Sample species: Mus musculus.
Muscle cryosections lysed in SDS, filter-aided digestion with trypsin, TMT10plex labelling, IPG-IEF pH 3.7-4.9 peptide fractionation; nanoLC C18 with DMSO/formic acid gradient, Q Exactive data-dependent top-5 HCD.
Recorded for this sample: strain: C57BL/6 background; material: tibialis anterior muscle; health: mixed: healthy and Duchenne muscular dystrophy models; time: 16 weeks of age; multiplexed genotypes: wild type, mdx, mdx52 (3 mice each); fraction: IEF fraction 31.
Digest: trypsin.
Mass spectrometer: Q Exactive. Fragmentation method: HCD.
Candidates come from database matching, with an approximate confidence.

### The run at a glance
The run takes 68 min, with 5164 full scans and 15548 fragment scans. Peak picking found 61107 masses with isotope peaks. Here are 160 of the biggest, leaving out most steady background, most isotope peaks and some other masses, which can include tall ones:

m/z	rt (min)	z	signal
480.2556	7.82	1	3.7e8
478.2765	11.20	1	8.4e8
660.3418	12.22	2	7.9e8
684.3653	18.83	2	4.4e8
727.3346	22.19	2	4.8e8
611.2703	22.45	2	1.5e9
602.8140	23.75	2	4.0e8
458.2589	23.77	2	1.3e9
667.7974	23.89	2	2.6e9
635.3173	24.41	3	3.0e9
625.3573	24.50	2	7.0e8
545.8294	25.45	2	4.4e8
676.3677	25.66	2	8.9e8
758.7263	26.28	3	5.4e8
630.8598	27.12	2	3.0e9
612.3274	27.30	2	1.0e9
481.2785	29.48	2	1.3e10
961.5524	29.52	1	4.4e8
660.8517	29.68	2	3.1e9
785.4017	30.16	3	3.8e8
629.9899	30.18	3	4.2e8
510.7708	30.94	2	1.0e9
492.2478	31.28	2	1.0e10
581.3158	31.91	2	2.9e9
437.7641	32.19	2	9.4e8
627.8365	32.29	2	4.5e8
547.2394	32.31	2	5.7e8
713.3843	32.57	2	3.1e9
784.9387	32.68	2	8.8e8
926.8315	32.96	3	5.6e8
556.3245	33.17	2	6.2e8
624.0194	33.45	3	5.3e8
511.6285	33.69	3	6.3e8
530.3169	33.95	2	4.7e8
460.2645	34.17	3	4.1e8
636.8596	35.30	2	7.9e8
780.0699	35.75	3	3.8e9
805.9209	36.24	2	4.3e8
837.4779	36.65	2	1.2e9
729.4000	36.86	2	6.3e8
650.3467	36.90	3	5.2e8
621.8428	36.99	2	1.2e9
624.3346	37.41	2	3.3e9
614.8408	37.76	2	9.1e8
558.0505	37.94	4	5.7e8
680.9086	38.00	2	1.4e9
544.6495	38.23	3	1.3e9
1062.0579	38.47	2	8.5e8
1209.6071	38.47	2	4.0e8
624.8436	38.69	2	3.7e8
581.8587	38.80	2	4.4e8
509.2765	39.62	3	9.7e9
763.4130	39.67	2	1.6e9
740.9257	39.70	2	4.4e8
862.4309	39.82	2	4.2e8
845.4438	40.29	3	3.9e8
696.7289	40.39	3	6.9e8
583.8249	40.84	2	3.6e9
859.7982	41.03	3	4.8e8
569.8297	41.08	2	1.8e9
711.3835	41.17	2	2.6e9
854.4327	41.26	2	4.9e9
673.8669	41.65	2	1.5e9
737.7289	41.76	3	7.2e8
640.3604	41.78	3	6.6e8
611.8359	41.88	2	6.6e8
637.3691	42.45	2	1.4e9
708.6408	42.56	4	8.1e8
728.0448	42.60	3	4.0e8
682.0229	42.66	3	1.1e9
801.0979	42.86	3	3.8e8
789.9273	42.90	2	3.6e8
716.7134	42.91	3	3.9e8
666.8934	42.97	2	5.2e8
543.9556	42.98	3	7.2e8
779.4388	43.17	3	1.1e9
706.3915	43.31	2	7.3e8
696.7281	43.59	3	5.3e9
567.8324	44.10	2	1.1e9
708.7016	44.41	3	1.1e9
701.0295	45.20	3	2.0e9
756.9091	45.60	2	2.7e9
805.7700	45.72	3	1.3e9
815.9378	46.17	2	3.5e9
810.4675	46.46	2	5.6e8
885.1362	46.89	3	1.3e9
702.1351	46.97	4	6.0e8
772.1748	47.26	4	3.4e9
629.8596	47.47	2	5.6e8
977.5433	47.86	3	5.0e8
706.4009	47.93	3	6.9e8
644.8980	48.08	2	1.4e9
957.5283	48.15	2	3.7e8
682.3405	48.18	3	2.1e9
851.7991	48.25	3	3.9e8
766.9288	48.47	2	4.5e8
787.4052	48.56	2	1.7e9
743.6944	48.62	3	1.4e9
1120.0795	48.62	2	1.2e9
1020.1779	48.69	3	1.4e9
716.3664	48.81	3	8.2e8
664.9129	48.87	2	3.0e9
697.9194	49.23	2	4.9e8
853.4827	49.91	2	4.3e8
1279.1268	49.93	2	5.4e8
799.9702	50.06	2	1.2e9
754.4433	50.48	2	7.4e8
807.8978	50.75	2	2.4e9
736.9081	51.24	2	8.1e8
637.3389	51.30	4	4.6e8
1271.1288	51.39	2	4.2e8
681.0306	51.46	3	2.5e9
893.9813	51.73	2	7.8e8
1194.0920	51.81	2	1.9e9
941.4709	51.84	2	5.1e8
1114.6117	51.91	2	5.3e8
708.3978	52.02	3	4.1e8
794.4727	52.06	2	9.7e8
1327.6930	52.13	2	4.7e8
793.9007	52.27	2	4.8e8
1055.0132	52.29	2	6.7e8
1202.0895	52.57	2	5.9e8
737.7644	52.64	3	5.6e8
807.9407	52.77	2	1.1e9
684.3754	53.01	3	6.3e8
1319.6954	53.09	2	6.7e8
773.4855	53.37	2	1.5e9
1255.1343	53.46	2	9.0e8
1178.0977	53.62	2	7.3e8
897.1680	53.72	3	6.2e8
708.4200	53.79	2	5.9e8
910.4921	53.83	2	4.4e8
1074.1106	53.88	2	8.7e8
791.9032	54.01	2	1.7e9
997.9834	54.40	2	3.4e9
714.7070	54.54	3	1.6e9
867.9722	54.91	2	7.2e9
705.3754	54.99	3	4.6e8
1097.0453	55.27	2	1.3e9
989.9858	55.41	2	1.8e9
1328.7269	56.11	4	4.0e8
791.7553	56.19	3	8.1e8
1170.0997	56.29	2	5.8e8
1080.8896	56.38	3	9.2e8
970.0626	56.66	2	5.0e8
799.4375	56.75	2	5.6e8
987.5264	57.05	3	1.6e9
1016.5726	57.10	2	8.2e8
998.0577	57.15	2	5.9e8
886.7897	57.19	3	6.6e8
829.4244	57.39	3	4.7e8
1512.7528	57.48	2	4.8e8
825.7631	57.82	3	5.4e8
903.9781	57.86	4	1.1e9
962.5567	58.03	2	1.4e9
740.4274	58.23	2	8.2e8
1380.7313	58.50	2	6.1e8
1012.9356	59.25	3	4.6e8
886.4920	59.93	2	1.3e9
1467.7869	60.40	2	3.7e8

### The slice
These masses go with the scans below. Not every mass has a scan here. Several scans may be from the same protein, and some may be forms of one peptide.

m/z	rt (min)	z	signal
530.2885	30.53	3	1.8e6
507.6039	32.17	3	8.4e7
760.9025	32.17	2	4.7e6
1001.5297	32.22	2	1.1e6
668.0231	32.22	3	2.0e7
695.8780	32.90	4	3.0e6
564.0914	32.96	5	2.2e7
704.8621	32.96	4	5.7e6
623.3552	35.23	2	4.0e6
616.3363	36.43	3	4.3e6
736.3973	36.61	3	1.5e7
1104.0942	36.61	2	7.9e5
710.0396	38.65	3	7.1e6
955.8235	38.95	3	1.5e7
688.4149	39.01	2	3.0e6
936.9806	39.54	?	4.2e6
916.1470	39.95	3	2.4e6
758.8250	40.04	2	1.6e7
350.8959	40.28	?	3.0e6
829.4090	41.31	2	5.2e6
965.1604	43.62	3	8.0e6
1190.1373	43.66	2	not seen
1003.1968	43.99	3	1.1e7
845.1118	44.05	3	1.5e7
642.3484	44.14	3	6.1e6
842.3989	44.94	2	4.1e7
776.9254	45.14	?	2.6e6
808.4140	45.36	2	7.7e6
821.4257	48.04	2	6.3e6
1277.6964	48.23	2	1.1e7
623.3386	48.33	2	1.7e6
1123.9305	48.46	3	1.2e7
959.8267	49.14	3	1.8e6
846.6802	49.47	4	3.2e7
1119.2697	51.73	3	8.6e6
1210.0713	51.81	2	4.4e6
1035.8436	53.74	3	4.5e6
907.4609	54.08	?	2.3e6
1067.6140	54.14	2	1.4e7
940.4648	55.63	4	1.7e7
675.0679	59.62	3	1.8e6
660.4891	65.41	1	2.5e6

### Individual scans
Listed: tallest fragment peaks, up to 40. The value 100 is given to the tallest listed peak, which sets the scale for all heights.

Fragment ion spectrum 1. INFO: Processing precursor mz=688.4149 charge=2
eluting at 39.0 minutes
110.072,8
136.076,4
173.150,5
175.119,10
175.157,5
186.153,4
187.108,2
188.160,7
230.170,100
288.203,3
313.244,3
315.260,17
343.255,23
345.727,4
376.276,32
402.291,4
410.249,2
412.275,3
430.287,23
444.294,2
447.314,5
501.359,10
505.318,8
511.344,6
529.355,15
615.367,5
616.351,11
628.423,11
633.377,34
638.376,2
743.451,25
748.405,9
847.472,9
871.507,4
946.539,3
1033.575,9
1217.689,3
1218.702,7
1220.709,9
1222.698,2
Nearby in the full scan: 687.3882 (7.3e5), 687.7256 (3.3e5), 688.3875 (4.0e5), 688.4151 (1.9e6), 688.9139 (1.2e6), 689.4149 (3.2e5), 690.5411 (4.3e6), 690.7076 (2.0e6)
Peaks accounted for:
376.276,y1 +K(+229.16)
505.318,y2 +E
633.377,y3 +Q
748.405,y4 +D
847.472,y5 +V
946.539,y6 +V
1033.575,y7 +S
343.255,b1 +(+229.16)-L
430.287,b2 +S
529.355,b3 +V
628.423,b4 +V
743.451,b5 +D
871.507,b6 +Q
615.367,y3-H2O
616.351,y3-NH3
412.275,b2-H2O
511.344,b3-H2O
315.260,a1
402.291,a2
501.359,a3
187.108,int(SV)
230.170,tag ion
Candidate: (+229.16)-LSVVDQEK(+229.16) 99%

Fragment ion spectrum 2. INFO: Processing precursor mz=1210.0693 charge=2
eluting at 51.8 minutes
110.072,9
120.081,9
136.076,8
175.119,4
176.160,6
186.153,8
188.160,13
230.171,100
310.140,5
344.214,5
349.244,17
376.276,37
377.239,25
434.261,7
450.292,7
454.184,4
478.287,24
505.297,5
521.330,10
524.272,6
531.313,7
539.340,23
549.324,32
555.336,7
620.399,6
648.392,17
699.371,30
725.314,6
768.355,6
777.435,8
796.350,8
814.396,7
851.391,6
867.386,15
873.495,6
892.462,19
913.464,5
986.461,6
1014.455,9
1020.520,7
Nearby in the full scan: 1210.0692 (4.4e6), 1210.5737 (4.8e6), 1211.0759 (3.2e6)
Peaks accounted for:
376.276,y1 +K(+229.16)
539.340,y2 +Y
699.371,y3 +C(+57.02)
814.396,y4 +D
913.464,y5 +V
377.239,b1 +(+229.16)-F
478.287,b2 +T
549.324,b3 +A
648.392,b4 +V
777.435,b5 +E
892.462,b6 +D
1020.520,b7 +Q
531.313,b3-H2O
349.244,a1
450.292,a2
521.330,a3
620.399,a4
120.081,imm. F
136.076,imm. Y
230.171,tag ion
Candidate: (+229.16)-FTAVEDQYYC(+57.02)VDC(+57.02)YK(+229.16) 99%

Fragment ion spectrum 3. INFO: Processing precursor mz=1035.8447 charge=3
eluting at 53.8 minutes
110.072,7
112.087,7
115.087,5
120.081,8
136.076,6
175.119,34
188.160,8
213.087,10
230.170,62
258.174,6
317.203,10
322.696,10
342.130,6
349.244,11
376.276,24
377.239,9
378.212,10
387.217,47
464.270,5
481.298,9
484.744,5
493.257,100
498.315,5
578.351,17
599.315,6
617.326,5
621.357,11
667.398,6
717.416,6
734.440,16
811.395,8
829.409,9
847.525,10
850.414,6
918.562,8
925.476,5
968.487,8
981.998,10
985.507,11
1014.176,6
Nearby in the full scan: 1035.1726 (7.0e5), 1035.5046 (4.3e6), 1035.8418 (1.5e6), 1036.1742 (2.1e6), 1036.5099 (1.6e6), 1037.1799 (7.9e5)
Peaks accounted for:
175.119,y1 +R
258.174,y4^2 +ALR
322.696,y5^2 +E
387.217,y6^2 +E
985.507,y8 +PD
493.257,y8^2
317.203,b1 +(+229.16)-S
464.270,b2 +F
498.315,y4-NH3
378.212,y6-H2O^2
968.487,y8-NH3
484.744,y8-NH3^2
213.087,int(DP)
342.130,int(PDE)
112.087,imm. R-NH3
120.081,imm. F
136.076,imm. Y
230.170,tag ion
Candidate: (+229.16)-SFRILAQM(+15.99)TGTEYMQDPDEEALRR with an M+3 precursor 30% / (+229.16)-SFRILAQM(+15.99)TGTEYMQ(+0.98)DPDEEALRR with an M+2 precursor 25% / (+229.16)-SFRILAQMTGTEYM(+15.99)QDPDEEALRR with an M+3 precursor 20% / (+229.16)-SFRILAQ(+0.98)M(+15.99)TGTEYMQDPDEEALRR with an M+2 precursor 15%

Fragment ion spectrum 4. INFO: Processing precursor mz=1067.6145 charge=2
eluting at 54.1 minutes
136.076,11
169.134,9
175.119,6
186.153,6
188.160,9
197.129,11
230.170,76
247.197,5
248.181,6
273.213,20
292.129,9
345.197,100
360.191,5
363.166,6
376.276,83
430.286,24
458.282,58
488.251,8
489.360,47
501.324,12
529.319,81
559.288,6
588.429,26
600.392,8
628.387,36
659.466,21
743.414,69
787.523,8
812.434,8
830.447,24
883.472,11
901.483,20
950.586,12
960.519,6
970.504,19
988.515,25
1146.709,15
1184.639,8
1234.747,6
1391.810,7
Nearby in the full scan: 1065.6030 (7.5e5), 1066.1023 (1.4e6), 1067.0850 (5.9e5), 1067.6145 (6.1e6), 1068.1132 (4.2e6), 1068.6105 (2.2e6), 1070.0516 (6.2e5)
Peaks accounted for:
376.276,y1 +K(+229.16)
489.360,y2 +I
588.429,y3 +V
659.466,y4 +A
787.523,y5 +Q
950.586,y6 +Y
1146.709,y8 +PV
1391.810,y11 +SAS
345.197,b1 +(+229.16)-D
458.282,b2 +L
529.319,b3 +A
628.387,b4 +V
743.414,b5 +D
830.447,b6 +S
901.483,b7 +A
988.515,b8 +S
1184.639,b10 +PV
812.434,b6-H2O
883.472,b7-H2O
970.504,b8-H2O
430.286,a2
501.324,a3
600.392,a4
960.519,a8
169.134,int(PV-CO)
197.129,int(PV)
292.129,int(YQ)
360.191,int(PVY)
363.166,int(YQA)
488.251,int(PVYQ)
559.288,int(PVYQA)
136.076,imm. Y
230.170,tag ion
Candidate: (+229.16)-DLAVDSASPVYQAVIK(+229.16) 99%

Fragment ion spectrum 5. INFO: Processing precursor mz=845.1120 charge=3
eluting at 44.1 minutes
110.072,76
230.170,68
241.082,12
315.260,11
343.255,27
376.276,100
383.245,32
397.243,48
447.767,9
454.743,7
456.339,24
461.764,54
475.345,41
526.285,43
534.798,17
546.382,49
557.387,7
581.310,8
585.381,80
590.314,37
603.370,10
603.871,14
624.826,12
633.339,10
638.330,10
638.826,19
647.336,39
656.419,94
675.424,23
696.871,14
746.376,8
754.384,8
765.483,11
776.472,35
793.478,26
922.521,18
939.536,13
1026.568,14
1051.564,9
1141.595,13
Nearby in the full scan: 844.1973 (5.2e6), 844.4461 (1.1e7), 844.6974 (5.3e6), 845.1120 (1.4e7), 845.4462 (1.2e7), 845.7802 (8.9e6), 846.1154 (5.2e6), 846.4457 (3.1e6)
Peaks accounted for:
376.276,y1 +K(+229.16)
475.345,y2 +V
546.382,y3 +A
675.424,y4 +E
776.472,y5 +T
939.536,y6 +Y
1026.568,y7 +S
1141.595,y8 +D
343.255,b1 +(+229.16)-L
456.339,b2 +L
585.381,b3 +E
656.419,b4 +A
793.478,b5 +H
397.243,b5^2
922.521,b6 +E
461.764,b6^2
1051.564,b7 +E
526.285,b7^2
590.314,b8^2 +Q
647.336,b9^2 +N
696.871,b10^2 +V
754.384,b11^2 +D
581.310,b8-H2O^2
638.330,b9-H2O^2
638.826,b9-NH3^2
315.260,a1
557.387,a3
765.483,a5
110.072,imm. H
230.170,tag ion
Candidate: (+229.16)-LLEAHEEQNVDSYTEAVK(+229.16) 99%

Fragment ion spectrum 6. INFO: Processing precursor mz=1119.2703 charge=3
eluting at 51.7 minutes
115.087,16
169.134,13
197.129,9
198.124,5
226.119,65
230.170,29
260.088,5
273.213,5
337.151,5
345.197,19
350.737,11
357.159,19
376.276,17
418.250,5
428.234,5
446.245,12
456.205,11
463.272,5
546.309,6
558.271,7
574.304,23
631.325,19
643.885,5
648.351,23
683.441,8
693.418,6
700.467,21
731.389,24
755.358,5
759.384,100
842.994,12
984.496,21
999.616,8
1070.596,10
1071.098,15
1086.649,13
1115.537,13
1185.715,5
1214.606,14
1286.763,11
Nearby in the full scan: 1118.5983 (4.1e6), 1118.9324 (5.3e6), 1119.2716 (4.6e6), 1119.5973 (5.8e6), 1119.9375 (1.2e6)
Peaks accounted for:
376.276,y1 +K(+229.16)
700.467,y4 +PAR
350.737,y4^2
999.616,y7 +GLE
1086.649,y8 +S
1185.715,y9 +V
1286.763,y10 +T
643.885,y10^2
693.418,y11^2 +V
842.994,y14^2 +LGE
1070.596,y19^2
345.197,b1 +(+229.16)-D
446.245,b2 +T
574.304,b3 +Q
631.325,b4 +G
759.384,b5 +Q
984.496,b7 +PQ
1115.537,b8 +M
1214.606,b9 +V
683.441,y4-NH3
428.234,b2-H2O
418.250,a2
546.309,a3
731.389,a5
169.134,int(VP-CO)
197.129,int(VP)
198.124,int(QP-CO)
226.119,int(QP)
260.088,int(SGD)
357.159,int(PQM)
230.170,tag ion
1071.098,y19^2 isotope
Candidate: (+229.16)-DTQGQPQMVPVSGDLGEVTVSGLEPARK(+229.16) with an M+2 precursor 99%

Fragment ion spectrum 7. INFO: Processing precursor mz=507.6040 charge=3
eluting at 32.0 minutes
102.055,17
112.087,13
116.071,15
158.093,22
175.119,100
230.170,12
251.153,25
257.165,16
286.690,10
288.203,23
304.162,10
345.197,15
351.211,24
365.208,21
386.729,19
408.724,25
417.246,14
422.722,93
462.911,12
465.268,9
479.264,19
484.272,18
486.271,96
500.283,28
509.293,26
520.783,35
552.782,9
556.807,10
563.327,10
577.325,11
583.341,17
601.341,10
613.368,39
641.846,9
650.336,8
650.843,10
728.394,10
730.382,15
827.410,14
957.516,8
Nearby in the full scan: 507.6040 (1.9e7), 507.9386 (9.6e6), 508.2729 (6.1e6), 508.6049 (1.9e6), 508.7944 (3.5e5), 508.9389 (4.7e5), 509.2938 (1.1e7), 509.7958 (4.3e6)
Peaks accounted for:
175.119,y1 +R
304.162,y2 +E
417.246,y3 +L
345.197,b1 +(+229.16)-D
251.153,b2^2 +R
365.208,b4^2 +VE
422.722,b5^2 +D
957.516,b6 +L
479.264,b6^2
552.782,b7^2 +M(+15.99)
158.093,y1-NH3
500.283,y4-CH4SO
613.368,y5-CH4SO
728.394,y6-CH4SO
484.272,b2-NH3
583.341,b3-NH3
827.410,b5-NH3
486.271,precursor-CH4SO^3
102.055,imm. E
112.087,imm. R-NH3
230.170,tag ion
Candidate: (+229.16)-DRVEDLM(+15.99)LER 99%

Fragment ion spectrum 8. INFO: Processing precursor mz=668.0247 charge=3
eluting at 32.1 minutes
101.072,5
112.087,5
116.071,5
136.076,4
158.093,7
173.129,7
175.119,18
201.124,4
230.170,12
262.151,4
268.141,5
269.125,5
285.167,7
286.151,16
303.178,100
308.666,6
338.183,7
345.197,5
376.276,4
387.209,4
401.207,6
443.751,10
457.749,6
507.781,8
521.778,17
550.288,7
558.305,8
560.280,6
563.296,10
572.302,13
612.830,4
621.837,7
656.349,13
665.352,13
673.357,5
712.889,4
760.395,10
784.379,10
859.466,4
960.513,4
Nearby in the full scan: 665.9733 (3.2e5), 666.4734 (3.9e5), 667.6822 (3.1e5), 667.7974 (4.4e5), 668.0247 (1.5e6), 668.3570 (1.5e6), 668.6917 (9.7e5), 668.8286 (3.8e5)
Peaks accounted for:
175.119,y1 +R
303.178,y2 +Q
560.280,y5 +AAD
760.395,y7 +SL
859.466,y8 +V
960.513,y9 +T
345.197,b1 +(+229.16)-D
308.666,b3^2 +RD
401.207,b5^2 +GQ
457.749,b6^2 +L
521.778,b7^2 +Q
572.302,b8^2 +T
621.837,b9^2 +V
665.352,b10^2 +S
158.093,y1-NH3
285.167,y2-H2O
286.151,y2-NH3
784.379,b5-NH3
563.296,b8-H2O^2
612.830,b9-H2O^2
712.889,b11-H2O^2
173.129,int(TV-CO)
201.124,int(TV)
101.072,imm. Q
112.087,imm. R-NH3
230.170,tag ion
Candidate: (+229.16)-DRDGQLQTVSLAADQR 99%

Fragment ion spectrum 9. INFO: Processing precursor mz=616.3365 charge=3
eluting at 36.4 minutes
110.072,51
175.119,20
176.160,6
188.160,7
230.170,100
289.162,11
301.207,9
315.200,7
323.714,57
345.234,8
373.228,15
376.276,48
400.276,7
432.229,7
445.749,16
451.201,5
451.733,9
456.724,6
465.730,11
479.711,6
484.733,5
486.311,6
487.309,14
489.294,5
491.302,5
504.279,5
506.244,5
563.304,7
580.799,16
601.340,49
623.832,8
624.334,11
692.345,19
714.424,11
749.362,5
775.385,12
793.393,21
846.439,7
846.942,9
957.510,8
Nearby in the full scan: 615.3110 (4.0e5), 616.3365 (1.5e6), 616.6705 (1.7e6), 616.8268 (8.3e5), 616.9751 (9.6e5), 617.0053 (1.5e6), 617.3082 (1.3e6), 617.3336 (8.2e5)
Peaks accounted for:
376.276,y1 +K(+229.16)
323.714,y3^2 +NR
445.749,y5^2 +ED
623.832,y9^2
373.228,b1 +(+229.16)-E(+14.02)
486.311,b2 +L
601.340,b3 +D
714.424,b4 +I
957.510,b7 +AGD
315.200,y3-NH3^2
345.234,a1
230.170,tag ion
624.334,y9^2 isotope
Candidate: (+229.16)-E(+14.02)LDIAGDEDNRK(+229.16) 90%

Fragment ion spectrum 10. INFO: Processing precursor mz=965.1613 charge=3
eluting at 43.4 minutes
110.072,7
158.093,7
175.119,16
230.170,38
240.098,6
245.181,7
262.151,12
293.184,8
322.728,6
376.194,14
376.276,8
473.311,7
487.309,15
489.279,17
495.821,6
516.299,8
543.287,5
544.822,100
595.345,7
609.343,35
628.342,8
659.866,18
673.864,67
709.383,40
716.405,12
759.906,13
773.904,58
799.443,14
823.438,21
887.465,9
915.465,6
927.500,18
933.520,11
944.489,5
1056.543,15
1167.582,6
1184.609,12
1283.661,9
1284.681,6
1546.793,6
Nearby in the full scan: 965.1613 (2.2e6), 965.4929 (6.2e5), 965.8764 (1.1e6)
Peaks accounted for:
175.119,y1 +R
262.151,y2 +S
376.194,y3 +N
489.279,y4 +L
716.405,y6 +NL
322.728,b2^2 +(+229.16)-GK(+229.16)
487.309,b5^2 +LSE
544.822,b6^2 +D
609.343,b7^2 +E
673.864,b8^2 +E
709.383,b9^2 +A
1546.793,b10 +E
773.904,b10^2
823.438,b11^2 +V
887.465,b12^2 +Q
158.093,y1-NH3
799.443,y7-CH4SO
927.500,y8-CH4SO
1056.543,y9-CH4SO
1184.609,y10-CH4SO
230.170,tag ion
Candidate: (+229.16)-GK(+229.16)LSEDEEAEVQEQM(+15.99)NLLNSR 99%

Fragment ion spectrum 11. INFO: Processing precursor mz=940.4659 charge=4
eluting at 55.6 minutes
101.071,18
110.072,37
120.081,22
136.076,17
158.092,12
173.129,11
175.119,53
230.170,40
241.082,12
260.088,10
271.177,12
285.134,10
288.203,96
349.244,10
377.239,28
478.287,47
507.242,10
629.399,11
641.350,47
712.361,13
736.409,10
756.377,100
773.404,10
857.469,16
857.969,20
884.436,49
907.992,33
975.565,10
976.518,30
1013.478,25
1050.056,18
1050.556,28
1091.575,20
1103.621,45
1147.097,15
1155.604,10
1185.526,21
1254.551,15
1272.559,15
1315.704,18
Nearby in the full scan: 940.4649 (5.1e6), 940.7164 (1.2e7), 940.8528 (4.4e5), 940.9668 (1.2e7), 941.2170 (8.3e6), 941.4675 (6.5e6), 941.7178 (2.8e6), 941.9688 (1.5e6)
Peaks accounted for:
175.119,y1 +R
288.203,y2 +L
629.399,y5 +IVE
975.565,y8 +AFQ
1103.621,y9 +Q
1315.704,y11 +PD
736.409,y12^2 +R
857.469,y14^2 +LE
907.992,y15^2 +T
976.518,y16^2 +H
1050.056,y17^2 +F
377.239,b1 +(+229.16)-F
478.287,b2 +T
641.350,b3 +Y
756.377,b4 +D
884.436,b5 +Q
1013.478,b6 +E
1185.526,b8 +GD
1272.559,b9 +S
158.092,y1-NH3
271.177,y2-NH3
1254.551,b9-H2O
349.244,a1
260.088,int(GDS)
285.134,int(FH)
101.071,imm. Q
110.072,imm. H
120.081,imm. F
136.076,imm. Y
230.170,tag ion
857.969,y14^2 isotope
1050.556,y17^2 isotope
Candidate: (+229.16)-FTYDQEGDSLQM(+15.99)FHTLERPDQAFQIVELR 99%

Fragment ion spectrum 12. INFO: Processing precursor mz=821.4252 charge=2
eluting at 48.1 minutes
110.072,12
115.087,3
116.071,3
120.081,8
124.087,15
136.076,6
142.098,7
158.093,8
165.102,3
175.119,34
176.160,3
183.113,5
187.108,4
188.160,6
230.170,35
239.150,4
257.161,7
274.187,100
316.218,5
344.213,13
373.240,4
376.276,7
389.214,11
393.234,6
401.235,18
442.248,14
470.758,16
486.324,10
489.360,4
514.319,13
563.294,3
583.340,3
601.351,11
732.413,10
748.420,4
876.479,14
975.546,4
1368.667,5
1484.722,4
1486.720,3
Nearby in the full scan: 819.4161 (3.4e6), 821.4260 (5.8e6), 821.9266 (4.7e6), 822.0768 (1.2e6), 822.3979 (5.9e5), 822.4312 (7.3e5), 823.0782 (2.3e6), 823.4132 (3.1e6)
Peaks accounted for:
175.119,y1 +R
274.187,y2 +V
389.214,y3 +D
344.213,b1 +(+229.16)-N
401.235,b2 +G
514.319,b3 +I
601.351,b4 +S
748.420,b5 +F
876.479,b6 +Q
975.546,b7 +V
1368.667,b10 +YDD
158.093,y1-NH3
257.161,y2-NH3
583.340,b4-H2O
316.218,a1
373.240,a2
486.324,a3
120.081,imm. F
136.076,imm. Y
230.170,tag ion
Candidate: (+229.16)-NGISFQVYDDVR 99%

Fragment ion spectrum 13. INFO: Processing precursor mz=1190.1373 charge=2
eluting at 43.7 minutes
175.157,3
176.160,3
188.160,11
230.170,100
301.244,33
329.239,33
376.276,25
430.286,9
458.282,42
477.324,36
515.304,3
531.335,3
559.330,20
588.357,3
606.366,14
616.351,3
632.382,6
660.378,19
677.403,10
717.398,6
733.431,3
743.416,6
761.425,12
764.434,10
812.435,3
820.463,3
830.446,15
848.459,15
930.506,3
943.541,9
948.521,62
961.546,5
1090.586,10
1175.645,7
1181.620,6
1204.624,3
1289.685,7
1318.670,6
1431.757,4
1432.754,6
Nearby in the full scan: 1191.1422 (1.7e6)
Peaks accounted for:
376.276,y1 +K(+229.16)
477.324,y2 +T
606.366,y3 +E
677.403,y4 +A
764.434,y5 +S
948.521,y7 +PS
1175.645,y10 +GGL
1289.685,y11 +N
329.239,b1 +(+229.16)-V
458.282,b2 +E
559.330,b3 +T
660.378,b4 +T
761.425,b5 +T
848.459,b6 +S
961.546,b7 +L
1090.586,b8 +E
1204.624,b9 +N
1318.670,b11 +GG
1431.757,b12 +L
588.357,y3-H2O
930.506,y7-H2O
743.416,b5-H2O
830.446,b6-H2O
301.244,a1
430.286,a2
531.335,a3
632.382,a4
733.431,a5
820.463,a6
1181.620,precursor-NH3^2
230.170,tag ion
1432.754,b12 isotope
Candidate: (+229.16)-VETTTSLENGGLPSSAETK(+229.16) 99%

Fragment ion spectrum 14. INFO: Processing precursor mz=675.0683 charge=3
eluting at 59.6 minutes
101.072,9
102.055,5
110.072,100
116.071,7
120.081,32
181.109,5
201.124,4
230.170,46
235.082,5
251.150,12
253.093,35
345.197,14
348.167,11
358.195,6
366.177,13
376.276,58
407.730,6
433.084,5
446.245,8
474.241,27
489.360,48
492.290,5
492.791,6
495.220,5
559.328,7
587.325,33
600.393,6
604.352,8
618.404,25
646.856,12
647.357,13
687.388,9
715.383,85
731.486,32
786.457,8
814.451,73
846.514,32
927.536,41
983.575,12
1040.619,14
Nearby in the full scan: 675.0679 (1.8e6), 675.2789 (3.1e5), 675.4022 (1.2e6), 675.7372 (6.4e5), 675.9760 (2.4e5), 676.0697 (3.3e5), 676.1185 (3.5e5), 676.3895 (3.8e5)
Peaks accounted for:
376.276,y1 +K(+229.16)
489.360,y2 +L
618.404,y3 +E
731.486,y4 +L
846.514,y5 +D
983.575,y6 +H
492.290,y6^2
345.197,b1 +(+229.16)-D
474.241,b2 +E
587.325,b3 +L
715.383,b4 +Q
814.451,b5 +V
927.536,b6 +L
1040.619,b7 +L
646.856,b9^2 +HD
600.393,y3-H2O
446.245,a2
559.328,a3
687.388,a4
786.457,a5
251.150,int(LH)
253.093,int(HD)
366.177,int(LHD)
495.220,int(HDLE)
101.072,imm. Q
102.055,imm. E
110.072,imm. H
230.170,tag ion
492.791,y6^2 isotope
647.357,b9^2 isotope
Candidate: (+229.16)-DELQVLLHDLELK(+229.16) 99%

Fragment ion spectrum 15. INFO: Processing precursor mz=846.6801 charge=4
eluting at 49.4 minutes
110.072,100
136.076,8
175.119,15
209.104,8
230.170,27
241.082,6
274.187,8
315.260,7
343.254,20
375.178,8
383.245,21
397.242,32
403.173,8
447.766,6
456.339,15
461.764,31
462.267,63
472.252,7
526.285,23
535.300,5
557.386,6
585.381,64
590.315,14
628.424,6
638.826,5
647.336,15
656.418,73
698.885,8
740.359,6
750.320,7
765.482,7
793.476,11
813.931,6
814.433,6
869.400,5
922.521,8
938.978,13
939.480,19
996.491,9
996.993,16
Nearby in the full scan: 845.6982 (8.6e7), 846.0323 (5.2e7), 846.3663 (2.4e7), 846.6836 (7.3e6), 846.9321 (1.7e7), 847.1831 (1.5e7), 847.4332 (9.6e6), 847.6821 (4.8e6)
Compared with scan 5, the neutral mass is about 850.38 Da heavier. Recurring here: scan 5's b4, b5, b5^2, b6, b6^2, b7^2, b8^2 and b9^2.
Peaks accounted for:
175.119,y1 +R
462.267,y4 +SIS
740.359,y6 +YD
869.400,y7 +E
698.885,y10^2 +AVK(+229.16)
813.931,y12^2 +TE
938.978,y14^2 +SY
996.491,y15^2 +D
343.254,b1 +(+229.16)-L
456.339,b2 +L
585.381,b3 +E
656.418,b4 +A
793.476,b5 +H
397.242,b5^2
922.521,b6 +E
461.764,b6^2
526.285,b7^2 +E
590.315,b8^2 +Q
647.336,b9^2 +N
638.826,b9-NH3^2
315.260,a1
557.386,a3
628.424,a4
765.482,a5
209.104,int(AH)
110.072,imm. H
136.076,imm. Y
230.170,tag ion
814.433,y12^2 isotope
939.480,y14^2 isotope
996.993,y15^2 isotope
Candidate: (+229.16)-LLEAHEEQNVDSYTEAVK(+229.16)EYDSISR 99%

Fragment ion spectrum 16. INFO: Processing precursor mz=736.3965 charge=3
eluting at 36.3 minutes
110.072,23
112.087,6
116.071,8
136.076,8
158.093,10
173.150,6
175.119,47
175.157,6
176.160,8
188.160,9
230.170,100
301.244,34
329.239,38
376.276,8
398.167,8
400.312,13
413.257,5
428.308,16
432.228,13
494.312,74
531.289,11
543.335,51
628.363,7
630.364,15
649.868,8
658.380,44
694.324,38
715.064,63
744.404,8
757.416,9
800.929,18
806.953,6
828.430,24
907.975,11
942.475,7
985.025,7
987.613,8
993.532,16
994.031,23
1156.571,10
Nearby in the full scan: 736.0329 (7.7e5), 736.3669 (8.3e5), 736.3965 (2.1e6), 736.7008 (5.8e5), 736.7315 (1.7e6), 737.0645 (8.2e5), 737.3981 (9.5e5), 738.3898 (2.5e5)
Peaks accounted for:
175.119,y1 +R
531.289,y4 +VQE
987.613,y6 +K(+229.16)V
494.312,y6^2
658.380,y9^2 +NVD
329.239,b1 +(+229.16)-V
428.308,b2 +V
543.335,b3 +D
630.364,b4 +S
158.093,y1-NH3
649.868,y9-NH3^2
828.430,b6-CH4SO
942.475,b7-CH4SO
1156.571,b9-CH4SO
301.244,a1
400.312,a2
715.064,precursor-CH4SO^3
112.087,imm. R-NH3
230.170,tag ion
Candidate: (+229.16)-VVDSM(+15.99)DNVDK(+229.16)VVQER 99%

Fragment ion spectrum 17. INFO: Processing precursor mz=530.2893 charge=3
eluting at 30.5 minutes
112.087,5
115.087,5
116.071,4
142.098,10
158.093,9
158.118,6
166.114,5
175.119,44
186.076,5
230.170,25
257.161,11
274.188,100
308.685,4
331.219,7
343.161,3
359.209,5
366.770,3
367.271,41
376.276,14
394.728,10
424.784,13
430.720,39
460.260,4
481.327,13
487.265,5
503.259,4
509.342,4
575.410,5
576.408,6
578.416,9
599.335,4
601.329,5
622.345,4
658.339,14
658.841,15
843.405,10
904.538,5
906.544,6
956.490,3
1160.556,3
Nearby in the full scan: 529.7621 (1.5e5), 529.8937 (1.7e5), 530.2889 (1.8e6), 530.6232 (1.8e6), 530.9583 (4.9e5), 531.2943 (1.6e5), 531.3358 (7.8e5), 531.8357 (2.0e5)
Peaks accounted for:
175.119,y1 +R
274.188,y2 +V
503.259,y5 +GGD
331.219,b1 +(+229.16)-T
460.260,b2 +E
308.685,b3^2 +R
430.720,b5^2 +ED
487.265,b6^2 +I
658.339,b10^2
158.093,y1-NH3
257.161,y2-NH3
599.335,b3-NH3
843.405,b5-NH3
956.490,b6-NH3
343.161,int(LGGD)
112.087,imm. R-NH3
230.170,tag ion
658.841,b10^2 isotope
Candidate: (+229.16)-TEREDILGGDVR 99%

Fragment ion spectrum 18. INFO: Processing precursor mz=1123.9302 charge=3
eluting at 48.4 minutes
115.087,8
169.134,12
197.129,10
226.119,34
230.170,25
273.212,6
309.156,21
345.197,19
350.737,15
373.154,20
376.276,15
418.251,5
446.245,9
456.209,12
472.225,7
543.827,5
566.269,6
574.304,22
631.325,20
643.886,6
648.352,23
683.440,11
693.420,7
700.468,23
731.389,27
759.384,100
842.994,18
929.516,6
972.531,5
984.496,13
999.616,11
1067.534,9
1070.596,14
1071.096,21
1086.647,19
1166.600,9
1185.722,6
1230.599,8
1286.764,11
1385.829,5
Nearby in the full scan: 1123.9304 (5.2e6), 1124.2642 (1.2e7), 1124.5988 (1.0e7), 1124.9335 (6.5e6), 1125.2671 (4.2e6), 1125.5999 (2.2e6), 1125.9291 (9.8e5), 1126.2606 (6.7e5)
Peaks accounted for:
376.276,y1 +K(+229.16)
700.468,y4 +PAR
350.737,y4^2
999.616,y7 +GLE
1086.647,y8 +S
543.827,y8^2
1185.722,y9 +V
1286.764,y10 +T
643.886,y10^2
1385.829,y11 +V
693.420,y11^2
842.994,y14^2 +LGE
972.531,y17^2 +SGD
1070.596,y19^2 +PV
345.197,b1 +(+229.16)-D
446.245,b2 +T
574.304,b3 +Q
631.325,b4 +G
759.384,b5 +Q
984.496,b7 +PQ
1230.599,b9 +M(+15.99)V
683.440,y4-NH3
1067.534,b8-CH4SO
1166.600,b9-CH4SO
418.251,a2
731.389,a5
169.134,int(VP-CO)
197.129,int(VP)
226.119,int(QP)
373.154,int(PQM(+15.99))
456.209,int(PVSGD)
472.225,int(PQM(+15.99)V)
230.170,tag ion
1071.096,y19^2 isotope
Candidate: (+229.16)-DTQGQPQM(+15.99)VPVSGDLGEVTVSGLEPARK(+229.16) 99%

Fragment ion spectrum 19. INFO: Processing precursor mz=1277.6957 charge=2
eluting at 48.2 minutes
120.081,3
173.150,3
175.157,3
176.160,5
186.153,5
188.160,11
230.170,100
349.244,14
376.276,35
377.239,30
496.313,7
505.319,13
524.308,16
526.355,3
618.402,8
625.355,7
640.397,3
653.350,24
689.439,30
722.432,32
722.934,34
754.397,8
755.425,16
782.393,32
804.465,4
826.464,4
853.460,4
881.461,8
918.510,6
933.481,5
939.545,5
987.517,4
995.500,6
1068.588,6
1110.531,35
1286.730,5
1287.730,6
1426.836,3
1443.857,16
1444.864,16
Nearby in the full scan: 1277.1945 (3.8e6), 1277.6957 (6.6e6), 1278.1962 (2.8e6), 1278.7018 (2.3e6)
Peaks accounted for:
376.276,y1 +K(+229.16)
505.319,y2 +E
618.402,y3 +L
689.439,y4 +A
804.465,y5 +D
918.510,y6 +N
1443.857,y9 +PAK(+229.16)
722.432,y9^2
377.239,b1 +(+229.16)-F
524.308,b2 +F
653.350,b3 +E
782.393,b4 +E
881.461,b5 +V
995.500,b6 +N
1110.531,b7 +D
1426.836,y9-NH3
349.244,a1
496.313,a2
625.355,a3
754.397,a4
526.355,int(PAK(+229.16))
640.397,int(PAK(+229.16)N)
755.425,int(PAK(+229.16)ND)
826.464,int(PAK(+229.16)NDA)
120.081,imm. F
230.170,tag ion
722.934,y9^2 isotope
1444.864,y9 isotope
Candidate: (+229.16)-FFEEVNDPAK(+229.16)NDALEK(+229.16) with an M+1 precursor 99%

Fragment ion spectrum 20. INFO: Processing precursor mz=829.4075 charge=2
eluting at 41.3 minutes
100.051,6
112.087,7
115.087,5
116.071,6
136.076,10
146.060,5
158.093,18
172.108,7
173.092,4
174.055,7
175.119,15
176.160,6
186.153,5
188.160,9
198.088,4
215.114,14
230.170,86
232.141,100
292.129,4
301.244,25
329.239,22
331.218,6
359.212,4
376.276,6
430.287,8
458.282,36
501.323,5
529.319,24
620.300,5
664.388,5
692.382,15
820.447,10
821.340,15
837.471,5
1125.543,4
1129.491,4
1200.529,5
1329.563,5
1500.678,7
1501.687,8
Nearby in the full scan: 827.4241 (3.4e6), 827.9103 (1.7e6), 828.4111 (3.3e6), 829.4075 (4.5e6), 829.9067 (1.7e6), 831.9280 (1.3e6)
Peaks accounted for:
175.119,y1 +R
232.141,y2 +G
620.300,y6
1129.491,y9 +YQW(+31.99)
1200.529,y10 +A
1329.563,y11 +E
329.239,b1 +(+229.16)-V
458.282,b2 +E
529.319,b3 +A
692.382,b4 +Y
820.447,b5 +Q
1125.543,b7 +W(+31.99)S
158.093,y1-NH3
215.114,y2-NH3
821.340,y7-NH3
301.244,a1
430.287,a2
501.323,a3
664.388,a4
292.129,int(YQ)
112.087,imm. R-NH3
136.076,imm. Y
230.170,tag ion
Candidate: (+229.16)-VEAYQW(+31.99)SVSDGR 90%

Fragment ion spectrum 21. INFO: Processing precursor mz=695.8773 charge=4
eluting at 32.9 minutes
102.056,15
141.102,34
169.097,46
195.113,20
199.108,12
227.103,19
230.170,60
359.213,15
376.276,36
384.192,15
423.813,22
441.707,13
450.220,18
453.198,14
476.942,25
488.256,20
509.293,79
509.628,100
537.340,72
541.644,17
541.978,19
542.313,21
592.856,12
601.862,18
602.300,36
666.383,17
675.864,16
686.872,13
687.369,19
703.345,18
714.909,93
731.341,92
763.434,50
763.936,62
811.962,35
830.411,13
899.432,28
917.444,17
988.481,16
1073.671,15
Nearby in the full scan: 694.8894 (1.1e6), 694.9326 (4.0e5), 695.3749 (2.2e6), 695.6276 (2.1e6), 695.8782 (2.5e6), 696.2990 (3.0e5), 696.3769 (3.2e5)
Peaks accounted for:
376.276,y1 +K(+229.16)
1073.671,y5
537.340,y5^2
601.862,y6^2 +E
666.383,y7^2 +E
714.909,y8^2 +P
476.942,y8^3
763.434,y9^2 +P
509.293,y9^3
811.962,y10^2 +P
541.644,y10^3
359.213,b1 +(+229.16)-E
488.256,b2 +E
602.300,b3 +N
731.341,b4 +E
830.411,b5 +V
917.444,b6 +S
988.481,b7 +A
592.856,y6-H2O^2
899.432,b6-H2O
703.345,a4
141.102,int(AP-CO)
169.097,int(AP)
195.113,int(PP)
199.108,int(PE-CO)
227.103,int(PE)
453.198,int(PPEE)
102.056,imm. E
230.170,tag ion
509.628,y9^3 isotope
541.978,y10^3 isotope
542.313,y10^3 2nd isotope
763.936,y9^2 isotope
Candidate: (+229.16)-EENEVSAPAPPPEEPNK(+229.16)EK(+229.16) with an M+2 precursor 99%

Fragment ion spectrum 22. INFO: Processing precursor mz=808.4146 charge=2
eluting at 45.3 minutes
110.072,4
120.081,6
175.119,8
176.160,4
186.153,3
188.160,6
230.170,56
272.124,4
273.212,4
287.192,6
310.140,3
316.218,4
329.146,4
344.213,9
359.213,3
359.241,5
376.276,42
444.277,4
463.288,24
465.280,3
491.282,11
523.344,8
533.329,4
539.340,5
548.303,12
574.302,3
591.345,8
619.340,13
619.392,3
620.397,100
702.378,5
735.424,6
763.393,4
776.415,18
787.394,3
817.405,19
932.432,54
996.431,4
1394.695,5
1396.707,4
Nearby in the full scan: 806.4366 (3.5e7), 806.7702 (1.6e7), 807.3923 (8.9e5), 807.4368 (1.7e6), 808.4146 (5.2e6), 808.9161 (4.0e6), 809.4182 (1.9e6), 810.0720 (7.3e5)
Peaks accounted for:
376.276,y1 +K(+229.16)
523.344,y2 +F
620.397,y3 +P
735.424,y4 +D
287.192,b1 +(+229.16)-G
344.213,b2 +G
491.282,b3 +F
548.303,b4 +G
619.340,b5 +A
996.431,b8 +M(+15.99)DD
702.378,b6-CH4SO
817.405,b7-CH4SO
932.432,b8-CH4SO
316.218,a2
463.288,a3
591.345,a5
776.415,precursor-CH4SO^2
120.081,imm. F
230.170,tag ion
Candidate: (+229.16)-GGFGAM(+15.99)DDPFK(+229.16) 99%

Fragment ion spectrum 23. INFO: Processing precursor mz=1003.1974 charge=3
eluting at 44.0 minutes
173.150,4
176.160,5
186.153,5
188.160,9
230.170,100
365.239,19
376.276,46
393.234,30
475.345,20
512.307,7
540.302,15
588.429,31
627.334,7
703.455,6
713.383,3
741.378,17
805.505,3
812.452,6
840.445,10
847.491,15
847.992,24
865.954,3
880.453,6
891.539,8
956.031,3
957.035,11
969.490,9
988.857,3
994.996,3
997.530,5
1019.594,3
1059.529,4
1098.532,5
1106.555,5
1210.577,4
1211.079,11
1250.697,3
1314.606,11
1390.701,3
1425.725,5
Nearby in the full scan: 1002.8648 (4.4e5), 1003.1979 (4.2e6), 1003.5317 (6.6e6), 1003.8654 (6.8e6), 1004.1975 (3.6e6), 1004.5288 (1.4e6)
Peaks accounted for:
376.276,y1 +K(+229.16)
475.345,y2 +V
588.429,y3 +I
703.455,y4 +D
891.539,y6 +ST
1019.594,y7 +Q
847.491,y11^2
393.234,b1 +(+229.16)-Y
540.302,b2 +F
627.334,b3 +S
741.378,b4 +N
840.445,b5 +V
969.490,b6 +E
1098.532,b7 +E
1314.606,b9 +TD
994.996,b13^2
1210.577,b17^2
365.239,a1
512.307,a2
713.383,a4
812.452,a5
230.170,tag ion
847.992,y11^2 isotope
1211.079,b17^2 isotope
Candidate: (+229.16)-YFSNVEETDSK(+229.16)TEQSTDIVK(+229.16) 99%

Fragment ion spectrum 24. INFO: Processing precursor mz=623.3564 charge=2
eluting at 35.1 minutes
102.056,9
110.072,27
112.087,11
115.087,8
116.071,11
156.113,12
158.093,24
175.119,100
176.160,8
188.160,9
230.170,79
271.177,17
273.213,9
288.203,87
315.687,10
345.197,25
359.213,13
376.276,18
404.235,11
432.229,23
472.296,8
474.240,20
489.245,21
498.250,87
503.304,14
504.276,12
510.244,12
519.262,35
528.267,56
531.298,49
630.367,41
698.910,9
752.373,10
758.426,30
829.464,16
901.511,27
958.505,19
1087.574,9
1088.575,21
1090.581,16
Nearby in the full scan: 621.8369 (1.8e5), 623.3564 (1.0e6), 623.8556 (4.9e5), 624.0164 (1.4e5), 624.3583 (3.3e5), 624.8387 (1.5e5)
Peaks accounted for:
175.119,y1 +R
288.203,y2 +L
901.511,y8
345.197,b1 +(+229.16)-D
432.229,b2 +S
531.298,b3 +V
630.367,b4 +V
758.426,b5 +Q
829.464,b6 +A
958.505,b7 +E
158.093,y1-NH3
271.177,y2-NH3
404.235,a2
503.304,a3
102.056,imm. E
112.087,imm. R-NH3
230.170,tag ion
Candidate: (+229.16)-DSVVQAELR 99%

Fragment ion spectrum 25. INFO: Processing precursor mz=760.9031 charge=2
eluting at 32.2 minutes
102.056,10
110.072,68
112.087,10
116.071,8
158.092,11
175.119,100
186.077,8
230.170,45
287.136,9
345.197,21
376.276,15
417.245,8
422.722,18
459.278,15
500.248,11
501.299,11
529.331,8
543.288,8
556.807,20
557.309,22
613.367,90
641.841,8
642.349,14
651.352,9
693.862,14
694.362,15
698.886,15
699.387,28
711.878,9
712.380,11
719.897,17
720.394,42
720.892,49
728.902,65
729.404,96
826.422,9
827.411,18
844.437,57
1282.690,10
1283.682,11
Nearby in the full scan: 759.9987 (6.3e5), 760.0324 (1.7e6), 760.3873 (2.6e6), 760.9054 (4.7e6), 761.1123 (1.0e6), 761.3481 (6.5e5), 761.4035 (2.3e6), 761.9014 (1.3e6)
The same neutral mass as scan 7, at another charge and at about the same time. The peaks in common include scan 7's b1, b5^2, y1 and y3.
Peaks accounted for:
175.119,y1 +R
417.245,y3 +LE
345.197,b1 +(+229.16)-D
501.299,b2 +R
729.404,b4 +VE
844.437,b5 +D
422.722,b5^2
158.092,y1-NH3
287.136,y2-NH3
613.367,y5-CH4SO
712.380,b4-NH3
826.422,b5-H2O
827.411,b5-NH3
1282.690,b9-CH4SO
728.902,precursor-CH4SO^2
500.248,int(RVED)
102.056,imm. E
112.087,imm. R-NH3
230.170,tag ion
1283.682,b9-CH4SO isotope
Candidate: (+229.16)-DRVEDLM(+15.99)LER 99%

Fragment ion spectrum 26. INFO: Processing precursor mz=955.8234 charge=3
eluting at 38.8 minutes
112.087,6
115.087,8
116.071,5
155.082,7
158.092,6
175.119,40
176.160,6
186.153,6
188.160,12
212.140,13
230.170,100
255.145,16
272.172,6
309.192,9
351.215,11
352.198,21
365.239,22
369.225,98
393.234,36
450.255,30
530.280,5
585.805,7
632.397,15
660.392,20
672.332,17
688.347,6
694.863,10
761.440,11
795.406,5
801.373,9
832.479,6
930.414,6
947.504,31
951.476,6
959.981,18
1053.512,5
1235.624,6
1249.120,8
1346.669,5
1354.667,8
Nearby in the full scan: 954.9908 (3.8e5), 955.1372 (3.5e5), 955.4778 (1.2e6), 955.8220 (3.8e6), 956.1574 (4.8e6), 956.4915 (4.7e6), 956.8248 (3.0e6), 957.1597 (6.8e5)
Peaks accounted for:
175.119,y1 +R
272.172,y2 +P
369.225,y3 +P
672.332,y6 +SSE
801.373,y7 +E
930.414,y8 +E
694.863,y10^2 +TK(+229.16)
959.981,y16^2
393.234,b1 +(+229.16)-Y
450.255,b2 +G
660.392,b4 +PL
761.440,b5 +T
832.479,b6 +A
947.504,b7 +D
1249.120,b20^2
158.092,y1-NH3
255.145,y2-NH3
351.215,y3-H2O
352.198,y3-NH3
951.476,y16-NH3^2
365.239,a1
632.397,a4
155.082,int(GP)
112.087,imm. R-NH3
230.170,tag ion
Candidate: (+229.16)-YGPLTADGTTAAETK(+229.16)EESSEPPR 99%

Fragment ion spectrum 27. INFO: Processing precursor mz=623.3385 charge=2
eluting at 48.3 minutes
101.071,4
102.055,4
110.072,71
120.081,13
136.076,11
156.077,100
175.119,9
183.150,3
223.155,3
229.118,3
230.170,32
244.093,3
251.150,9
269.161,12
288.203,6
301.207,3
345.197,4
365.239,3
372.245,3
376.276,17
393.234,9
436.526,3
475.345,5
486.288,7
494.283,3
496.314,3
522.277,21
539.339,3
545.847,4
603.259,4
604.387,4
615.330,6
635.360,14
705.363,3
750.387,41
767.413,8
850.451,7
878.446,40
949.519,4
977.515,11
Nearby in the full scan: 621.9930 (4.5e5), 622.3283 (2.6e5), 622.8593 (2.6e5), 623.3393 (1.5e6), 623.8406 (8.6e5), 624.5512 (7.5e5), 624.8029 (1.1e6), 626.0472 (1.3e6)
Peaks accounted for:
156.077,y1 +H
269.161,y2 +L
393.234,b1 +(+229.16)-Y
522.277,b2 +E
635.360,b3 +L
750.387,b4 +D
878.446,b5 +Q
977.515,b6 +V
251.150,y2-H2O
365.239,a1
494.283,a2
850.451,a5
949.519,a6
229.118,int(LD)
244.093,int(DQ)
101.071,imm. Q
102.055,imm. E
110.072,imm. H
136.076,imm. Y
230.170,tag ion
Candidate: (+229.16)-YELDQVLH 99%

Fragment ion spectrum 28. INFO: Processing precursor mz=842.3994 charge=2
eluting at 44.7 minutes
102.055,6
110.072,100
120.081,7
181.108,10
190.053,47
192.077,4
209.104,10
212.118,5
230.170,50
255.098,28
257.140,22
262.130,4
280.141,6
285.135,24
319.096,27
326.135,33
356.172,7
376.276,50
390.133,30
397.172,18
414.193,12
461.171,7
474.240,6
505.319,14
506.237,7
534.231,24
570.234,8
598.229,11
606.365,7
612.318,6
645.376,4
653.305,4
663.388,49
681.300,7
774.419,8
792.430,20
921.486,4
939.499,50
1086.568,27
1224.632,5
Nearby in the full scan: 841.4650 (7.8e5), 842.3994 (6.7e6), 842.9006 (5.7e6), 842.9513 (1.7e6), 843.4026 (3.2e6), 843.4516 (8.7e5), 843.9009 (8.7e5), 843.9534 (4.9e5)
Peaks accounted for:
376.276,y1 +K(+229.16)
505.319,y2 +E
606.365,y3 +T
663.388,y4 +G
792.430,y5 +E
939.499,y6 +F
1086.568,y7 +F
612.318,y8^2 +H
190.053,b1 +(+42.01)-M(+15.99)
319.096,b2 +E
390.133,b3 +A
461.171,b4 +A
598.229,b5 +H
645.376,y4-H2O
774.419,y5-H2O
921.486,y6-H2O
255.098,b2-CH4SO
326.135,b3-CH4SO
397.172,b4-CH4SO
534.231,b5-CH4SO
681.300,b6-CH4SO
570.234,a5
181.108,int(AH-CO)
209.104,int(AH)
257.140,int(HF-CO)
280.141,int(AAH)
285.135,int(HF)
356.172,int(AHF)
102.055,imm. E
110.072,imm. H
120.081,imm. F
230.170,tag ion
Candidate: (+42.01)-M(+15.99)EAAHFFEGTEK(+229.16) 99%

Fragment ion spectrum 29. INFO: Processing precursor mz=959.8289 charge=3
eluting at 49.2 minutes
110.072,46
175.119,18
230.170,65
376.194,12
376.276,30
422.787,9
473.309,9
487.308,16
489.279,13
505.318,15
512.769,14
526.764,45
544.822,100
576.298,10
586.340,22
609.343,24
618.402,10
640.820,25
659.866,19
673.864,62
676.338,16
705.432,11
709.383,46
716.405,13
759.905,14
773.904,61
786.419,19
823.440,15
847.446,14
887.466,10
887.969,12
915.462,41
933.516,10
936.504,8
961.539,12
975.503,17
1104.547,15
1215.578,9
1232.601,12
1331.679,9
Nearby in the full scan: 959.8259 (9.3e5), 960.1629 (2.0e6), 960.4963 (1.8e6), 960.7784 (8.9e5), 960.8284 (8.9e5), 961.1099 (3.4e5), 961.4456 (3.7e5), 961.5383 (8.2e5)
Relative to scan 10, the neutral mass is about 16.00 Da lighter. Shared peaks include scan 10's b9^2, b10^2, b11^2, b12^2, y1, y3, y4 and y6.
Peaks accounted for:
175.119,y1 +R
376.194,y3 +NS
489.279,y4 +L
716.405,y6 +NL
847.446,y7 +M
975.503,y8 +Q
1104.547,y9 +E
1232.601,y10 +Q
1331.679,y11 +V
422.787,b4^2
487.308,b5^2 +E
544.822,b6^2 +D
609.343,b7^2 +E
673.864,b8^2 +E
709.383,b9^2 +A
773.904,b10^2 +E
823.440,b11^2 +V
887.466,b12^2 +Q
1215.578,y10-NH3
230.170,tag ion
887.969,b12^2 isotope
Candidate: (+229.16)-GK(+229.16)LSEDEEAEVQEQMNLLNSR 99%

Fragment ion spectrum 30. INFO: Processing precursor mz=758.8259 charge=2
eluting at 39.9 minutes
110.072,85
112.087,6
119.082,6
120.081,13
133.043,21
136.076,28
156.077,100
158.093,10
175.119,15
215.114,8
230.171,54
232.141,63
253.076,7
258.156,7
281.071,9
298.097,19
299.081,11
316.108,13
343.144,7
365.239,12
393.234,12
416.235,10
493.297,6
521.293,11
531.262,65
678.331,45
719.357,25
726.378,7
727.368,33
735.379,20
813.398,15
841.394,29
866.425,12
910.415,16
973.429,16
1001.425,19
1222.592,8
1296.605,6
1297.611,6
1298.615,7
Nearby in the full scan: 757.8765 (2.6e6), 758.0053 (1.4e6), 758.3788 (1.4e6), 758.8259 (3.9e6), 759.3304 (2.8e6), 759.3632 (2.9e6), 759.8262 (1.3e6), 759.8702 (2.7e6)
Peaks accounted for:
156.077,y1 +H
316.108,y2 +C(+57.02)
416.235,b2 +(+229.16)-GE
531.262,b3 +D
678.331,b4 +F
841.394,b5 +Y
1001.425,b6 +C(+57.02)
298.097,y2-H2O
813.398,a5
973.429,a6
110.072,imm. H
120.081,imm. F
133.043,imm. C(cam)
136.076,imm. Y
230.171,tag ion
Candidate: (+229.16)-GEDFYC(+57.02)VTC(+57.02)H 99%

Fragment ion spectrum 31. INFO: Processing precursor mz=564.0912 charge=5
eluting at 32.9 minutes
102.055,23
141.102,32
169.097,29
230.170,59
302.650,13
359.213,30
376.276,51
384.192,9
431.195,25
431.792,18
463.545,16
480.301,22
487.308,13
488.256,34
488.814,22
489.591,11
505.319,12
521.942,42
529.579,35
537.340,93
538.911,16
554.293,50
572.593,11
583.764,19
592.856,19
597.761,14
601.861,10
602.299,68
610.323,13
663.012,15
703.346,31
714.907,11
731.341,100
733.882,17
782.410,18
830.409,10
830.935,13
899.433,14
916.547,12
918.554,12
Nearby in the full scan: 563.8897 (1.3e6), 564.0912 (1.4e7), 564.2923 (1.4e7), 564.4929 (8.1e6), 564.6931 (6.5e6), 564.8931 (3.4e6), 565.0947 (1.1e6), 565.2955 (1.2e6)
Peaks accounted for:
376.276,y1 +K(+229.16)
505.319,y2 +E
431.792,y3^2 +K(+229.16)
488.814,y4^2 +N
537.340,y5^2 +P
601.861,y6^2 +E
733.882,y8^2 +PE(+37.95)
489.591,y8^3
782.410,y9^2 +P
521.942,y9^3
830.935,y10^2 +P
554.293,y10^3
610.323,y12^3 +PA
663.012,y14^3 +SA
359.213,b1 +(+229.16)-E
488.256,b2 +E
602.299,b3 +N
731.341,b4 +E
830.409,b5 +V
487.308,y2-H2O
480.301,y4-NH3^2
592.856,y6-H2O^2
899.433,b6-H2O
703.346,a4
141.102,int(AP-CO)
169.097,int(AP)
102.055,imm. E
230.170,tag ion
Candidate: (+229.16)-EENEVSAPAPPPEEPNK(+229.16)EK(+229.16), carrying a calcium ion in place of two protons (+37.947 Da) at an undetermined site 90%

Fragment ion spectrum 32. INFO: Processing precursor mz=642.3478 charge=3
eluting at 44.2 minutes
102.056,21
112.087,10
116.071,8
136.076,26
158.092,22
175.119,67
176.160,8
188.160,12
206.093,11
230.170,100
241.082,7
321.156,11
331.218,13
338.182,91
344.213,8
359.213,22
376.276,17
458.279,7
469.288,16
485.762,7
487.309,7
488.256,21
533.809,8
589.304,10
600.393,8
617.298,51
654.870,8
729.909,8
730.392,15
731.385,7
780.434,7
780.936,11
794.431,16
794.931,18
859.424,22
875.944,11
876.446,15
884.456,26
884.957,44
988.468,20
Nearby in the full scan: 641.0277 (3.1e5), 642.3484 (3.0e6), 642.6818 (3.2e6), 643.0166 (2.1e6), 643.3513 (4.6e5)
Peaks accounted for:
175.119,y1 +R
338.182,y2 +Y
469.288,y5^2 +LK(+229.16)E
533.809,y6^2 +E
654.870,y8^2 +LE
359.213,b1 +(+229.16)-E
488.256,b2 +E
617.298,b3 +E
859.424,b5 +LE
988.468,b6 +E
729.909,b8^2 +LK(+229.16)
794.431,b9^2 +E
158.092,y1-NH3
321.156,y2-NH3
331.218,a1
589.304,a3
487.309,int(K(+229.16)E)
600.393,int(ELK(+229.16))
102.056,imm. E
112.087,imm. R-NH3
136.076,imm. Y
230.170,tag ion
794.931,b9^2 isotope
Candidate: (+229.16)-EEELEELK(+229.16)EYR 99%

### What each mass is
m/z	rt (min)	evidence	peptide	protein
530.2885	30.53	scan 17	(+229.16)-TEREDILGGDVR	Xirp2
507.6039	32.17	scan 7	(+229.16)-DRVEDLM(+15.99)LER	Lamb1
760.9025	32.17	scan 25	(+229.16)-DRVEDLM(+15.99)LER	Lamb1
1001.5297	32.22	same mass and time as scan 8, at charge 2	(+229.16)-DRDGQLQTVSLAADQR	Tnxb
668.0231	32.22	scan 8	(+229.16)-DRDGQLQTVSLAADQR	Tnxb
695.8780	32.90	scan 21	(+229.16)-EENEVSAPAPPPEEPNK(+229.16)EK(+229.16) with an M+2 precursor	Mybpc1
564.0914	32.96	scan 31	(+229.16)-EENEVSAPAPPPEEPNK(+229.16)EK(+229.16) + a calcium ion in place of two protons (+37.947 Da) (site open)	Mybpc1
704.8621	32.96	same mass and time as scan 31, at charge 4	(+229.16)-EENEVSAPAPPPEEPNK(+229.16)EK(+229.16) + a calcium ion in place of two protons (+37.947 Da) (site open)	Mybpc1
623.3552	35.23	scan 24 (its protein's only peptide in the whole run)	(+229.16)-DSVVQAELR	Lrrc14 (rests on one peptide)
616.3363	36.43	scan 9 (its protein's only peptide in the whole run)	(+229.16)-E(+14.02)LDIAGDEDNRK(+229.16)	Sh3bgr (rests on one peptide)
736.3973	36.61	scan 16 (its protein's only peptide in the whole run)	(+229.16)-VVDSM(+15.99)DNVDK(+229.16)VVQER	Mrpl47 (rests on one peptide)
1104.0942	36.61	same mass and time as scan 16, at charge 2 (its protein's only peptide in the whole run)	(+229.16)-VVDSM(+15.99)DNVDK(+229.16)VVQER	Mrpl47 (rests on one peptide)
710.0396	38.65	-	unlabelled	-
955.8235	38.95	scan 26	(+229.16)-YGPLTADGTTAAETK(+229.16)EESSEPPR	Tnxb
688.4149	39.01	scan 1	(+229.16)-LSVVDQEK(+229.16)	Eno3
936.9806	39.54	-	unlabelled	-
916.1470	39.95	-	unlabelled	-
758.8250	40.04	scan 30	(+229.16)-GEDFYC(+57.02)VTC(+57.02)H	Fhl1
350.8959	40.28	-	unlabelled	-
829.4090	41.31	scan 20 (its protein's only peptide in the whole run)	(+229.16)-VEAYQW(+31.99)SVSDGR	Plaa (rests on one peptide)
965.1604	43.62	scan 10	(+229.16)-GK(+229.16)LSEDEEAEVQEQM(+15.99)NLLNSR	Dmd
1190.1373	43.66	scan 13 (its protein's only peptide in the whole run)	(+229.16)-VETTTSLENGGLPSSAETK(+229.16)	Cluh (rests on one peptide)
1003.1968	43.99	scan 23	(+229.16)-YFSNVEETDSK(+229.16)TEQSTDIVK(+229.16)	Xirp2
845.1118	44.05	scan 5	(+229.16)-LLEAHEEQNVDSYTEAVK(+229.16)	Napa
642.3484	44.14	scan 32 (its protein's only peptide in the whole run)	(+229.16)-EEELEELK(+229.16)EYR	Psme3ip1 (rests on one peptide)
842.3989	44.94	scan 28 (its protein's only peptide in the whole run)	(+42.01)-M(+15.99)EAAHFFEGTEK(+229.16)	Amd1 (or a close relative) (rests on one peptide)
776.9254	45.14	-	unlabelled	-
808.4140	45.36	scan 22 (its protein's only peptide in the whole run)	(+229.16)-GGFGAM(+15.99)DDPFK(+229.16)	Eps15l1 (rests on one peptide)
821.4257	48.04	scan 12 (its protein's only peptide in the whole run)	(+229.16)-NGISFQVYDDVR	Adhfe1 (rests on one peptide)
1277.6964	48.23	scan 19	(+229.16)-FFEEVNDPAK(+229.16)NDALEK(+229.16) with an M+1 precursor	Acadvl
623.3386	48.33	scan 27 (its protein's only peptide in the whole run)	(+229.16)-YELDQVLH	Rhbdf2 (rests on one peptide)
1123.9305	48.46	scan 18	(+229.16)-DTQGQPQM(+15.99)VPVSGDLGEVTVSGLEPARK(+229.16)	Tnxb
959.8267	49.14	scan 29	(+229.16)-GK(+229.16)LSEDEEAEVQEQMNLLNSR	Dmd
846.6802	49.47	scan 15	(+229.16)-LLEAHEEQNVDSYTEAVK(+229.16)EYDSISR	Napa
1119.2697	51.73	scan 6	(+229.16)-DTQGQPQMVPVSGDLGEVTVSGLEPARK(+229.16) with an M+2 precursor	Tnxb
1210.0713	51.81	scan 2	(+229.16)-FTAVEDQYYC(+57.02)VDC(+57.02)YK(+229.16)	Fhl1
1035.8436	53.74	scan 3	(+229.16)-SFRILAQM(+15.99)TGTEYMQDPDEEALRR with an M+3 precursor (modification uncertain)	Ldb3
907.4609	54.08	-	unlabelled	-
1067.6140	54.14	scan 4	(+229.16)-DLAVDSASPVYQAVIK(+229.16)	Ldb3
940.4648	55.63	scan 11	(+229.16)-FTYDQEGDSLQM(+15.99)FHTLERPDQAFQIVELR	Sun1
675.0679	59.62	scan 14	(+229.16)-DELQVLLHDLELK(+229.16)	Sun1
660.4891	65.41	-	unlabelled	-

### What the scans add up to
- Scans 2 and 30: 2 peptides of Four and a half LIM domains protein 1 (Fhl1, P97447). These scans cover residues 145-154 and 200-214 of its 280 residues.
- Scans 3 and 4: 2 peptides of LIM domain-binding protein 3 (Ldb3, Q9JKS4). These scans cover residues 233-248 and 271-294 of its 723 residues.
- Scans 5 and 15: 2 peptides of Alpha-soluble NSF attachment protein (Napa, Q9DB05). These scans cover residues 247-271 of its 295 residues.
- Scans 6, 8, 18 and 26: 3 peptides of Tenascin XB (Tnxb, A0A5F8MPH8). These scans cover residues 1464-1486, 3414-3441 and 3601-3616 of its 4356 residues.
- Scans 11 and 14: 2 peptides of SUN domain-containing protein 1 (Sun1, Q9D666). These scans cover residues 674-686 and 861-889 of its 913 residues.
- Scans 17 and 23: 2 peptides of Xin actin-binding repeat-containing protein 2 (Xirp2, Q4U4S6). These scans cover residues 841-860 and 1474-1485 of its 3784 residues.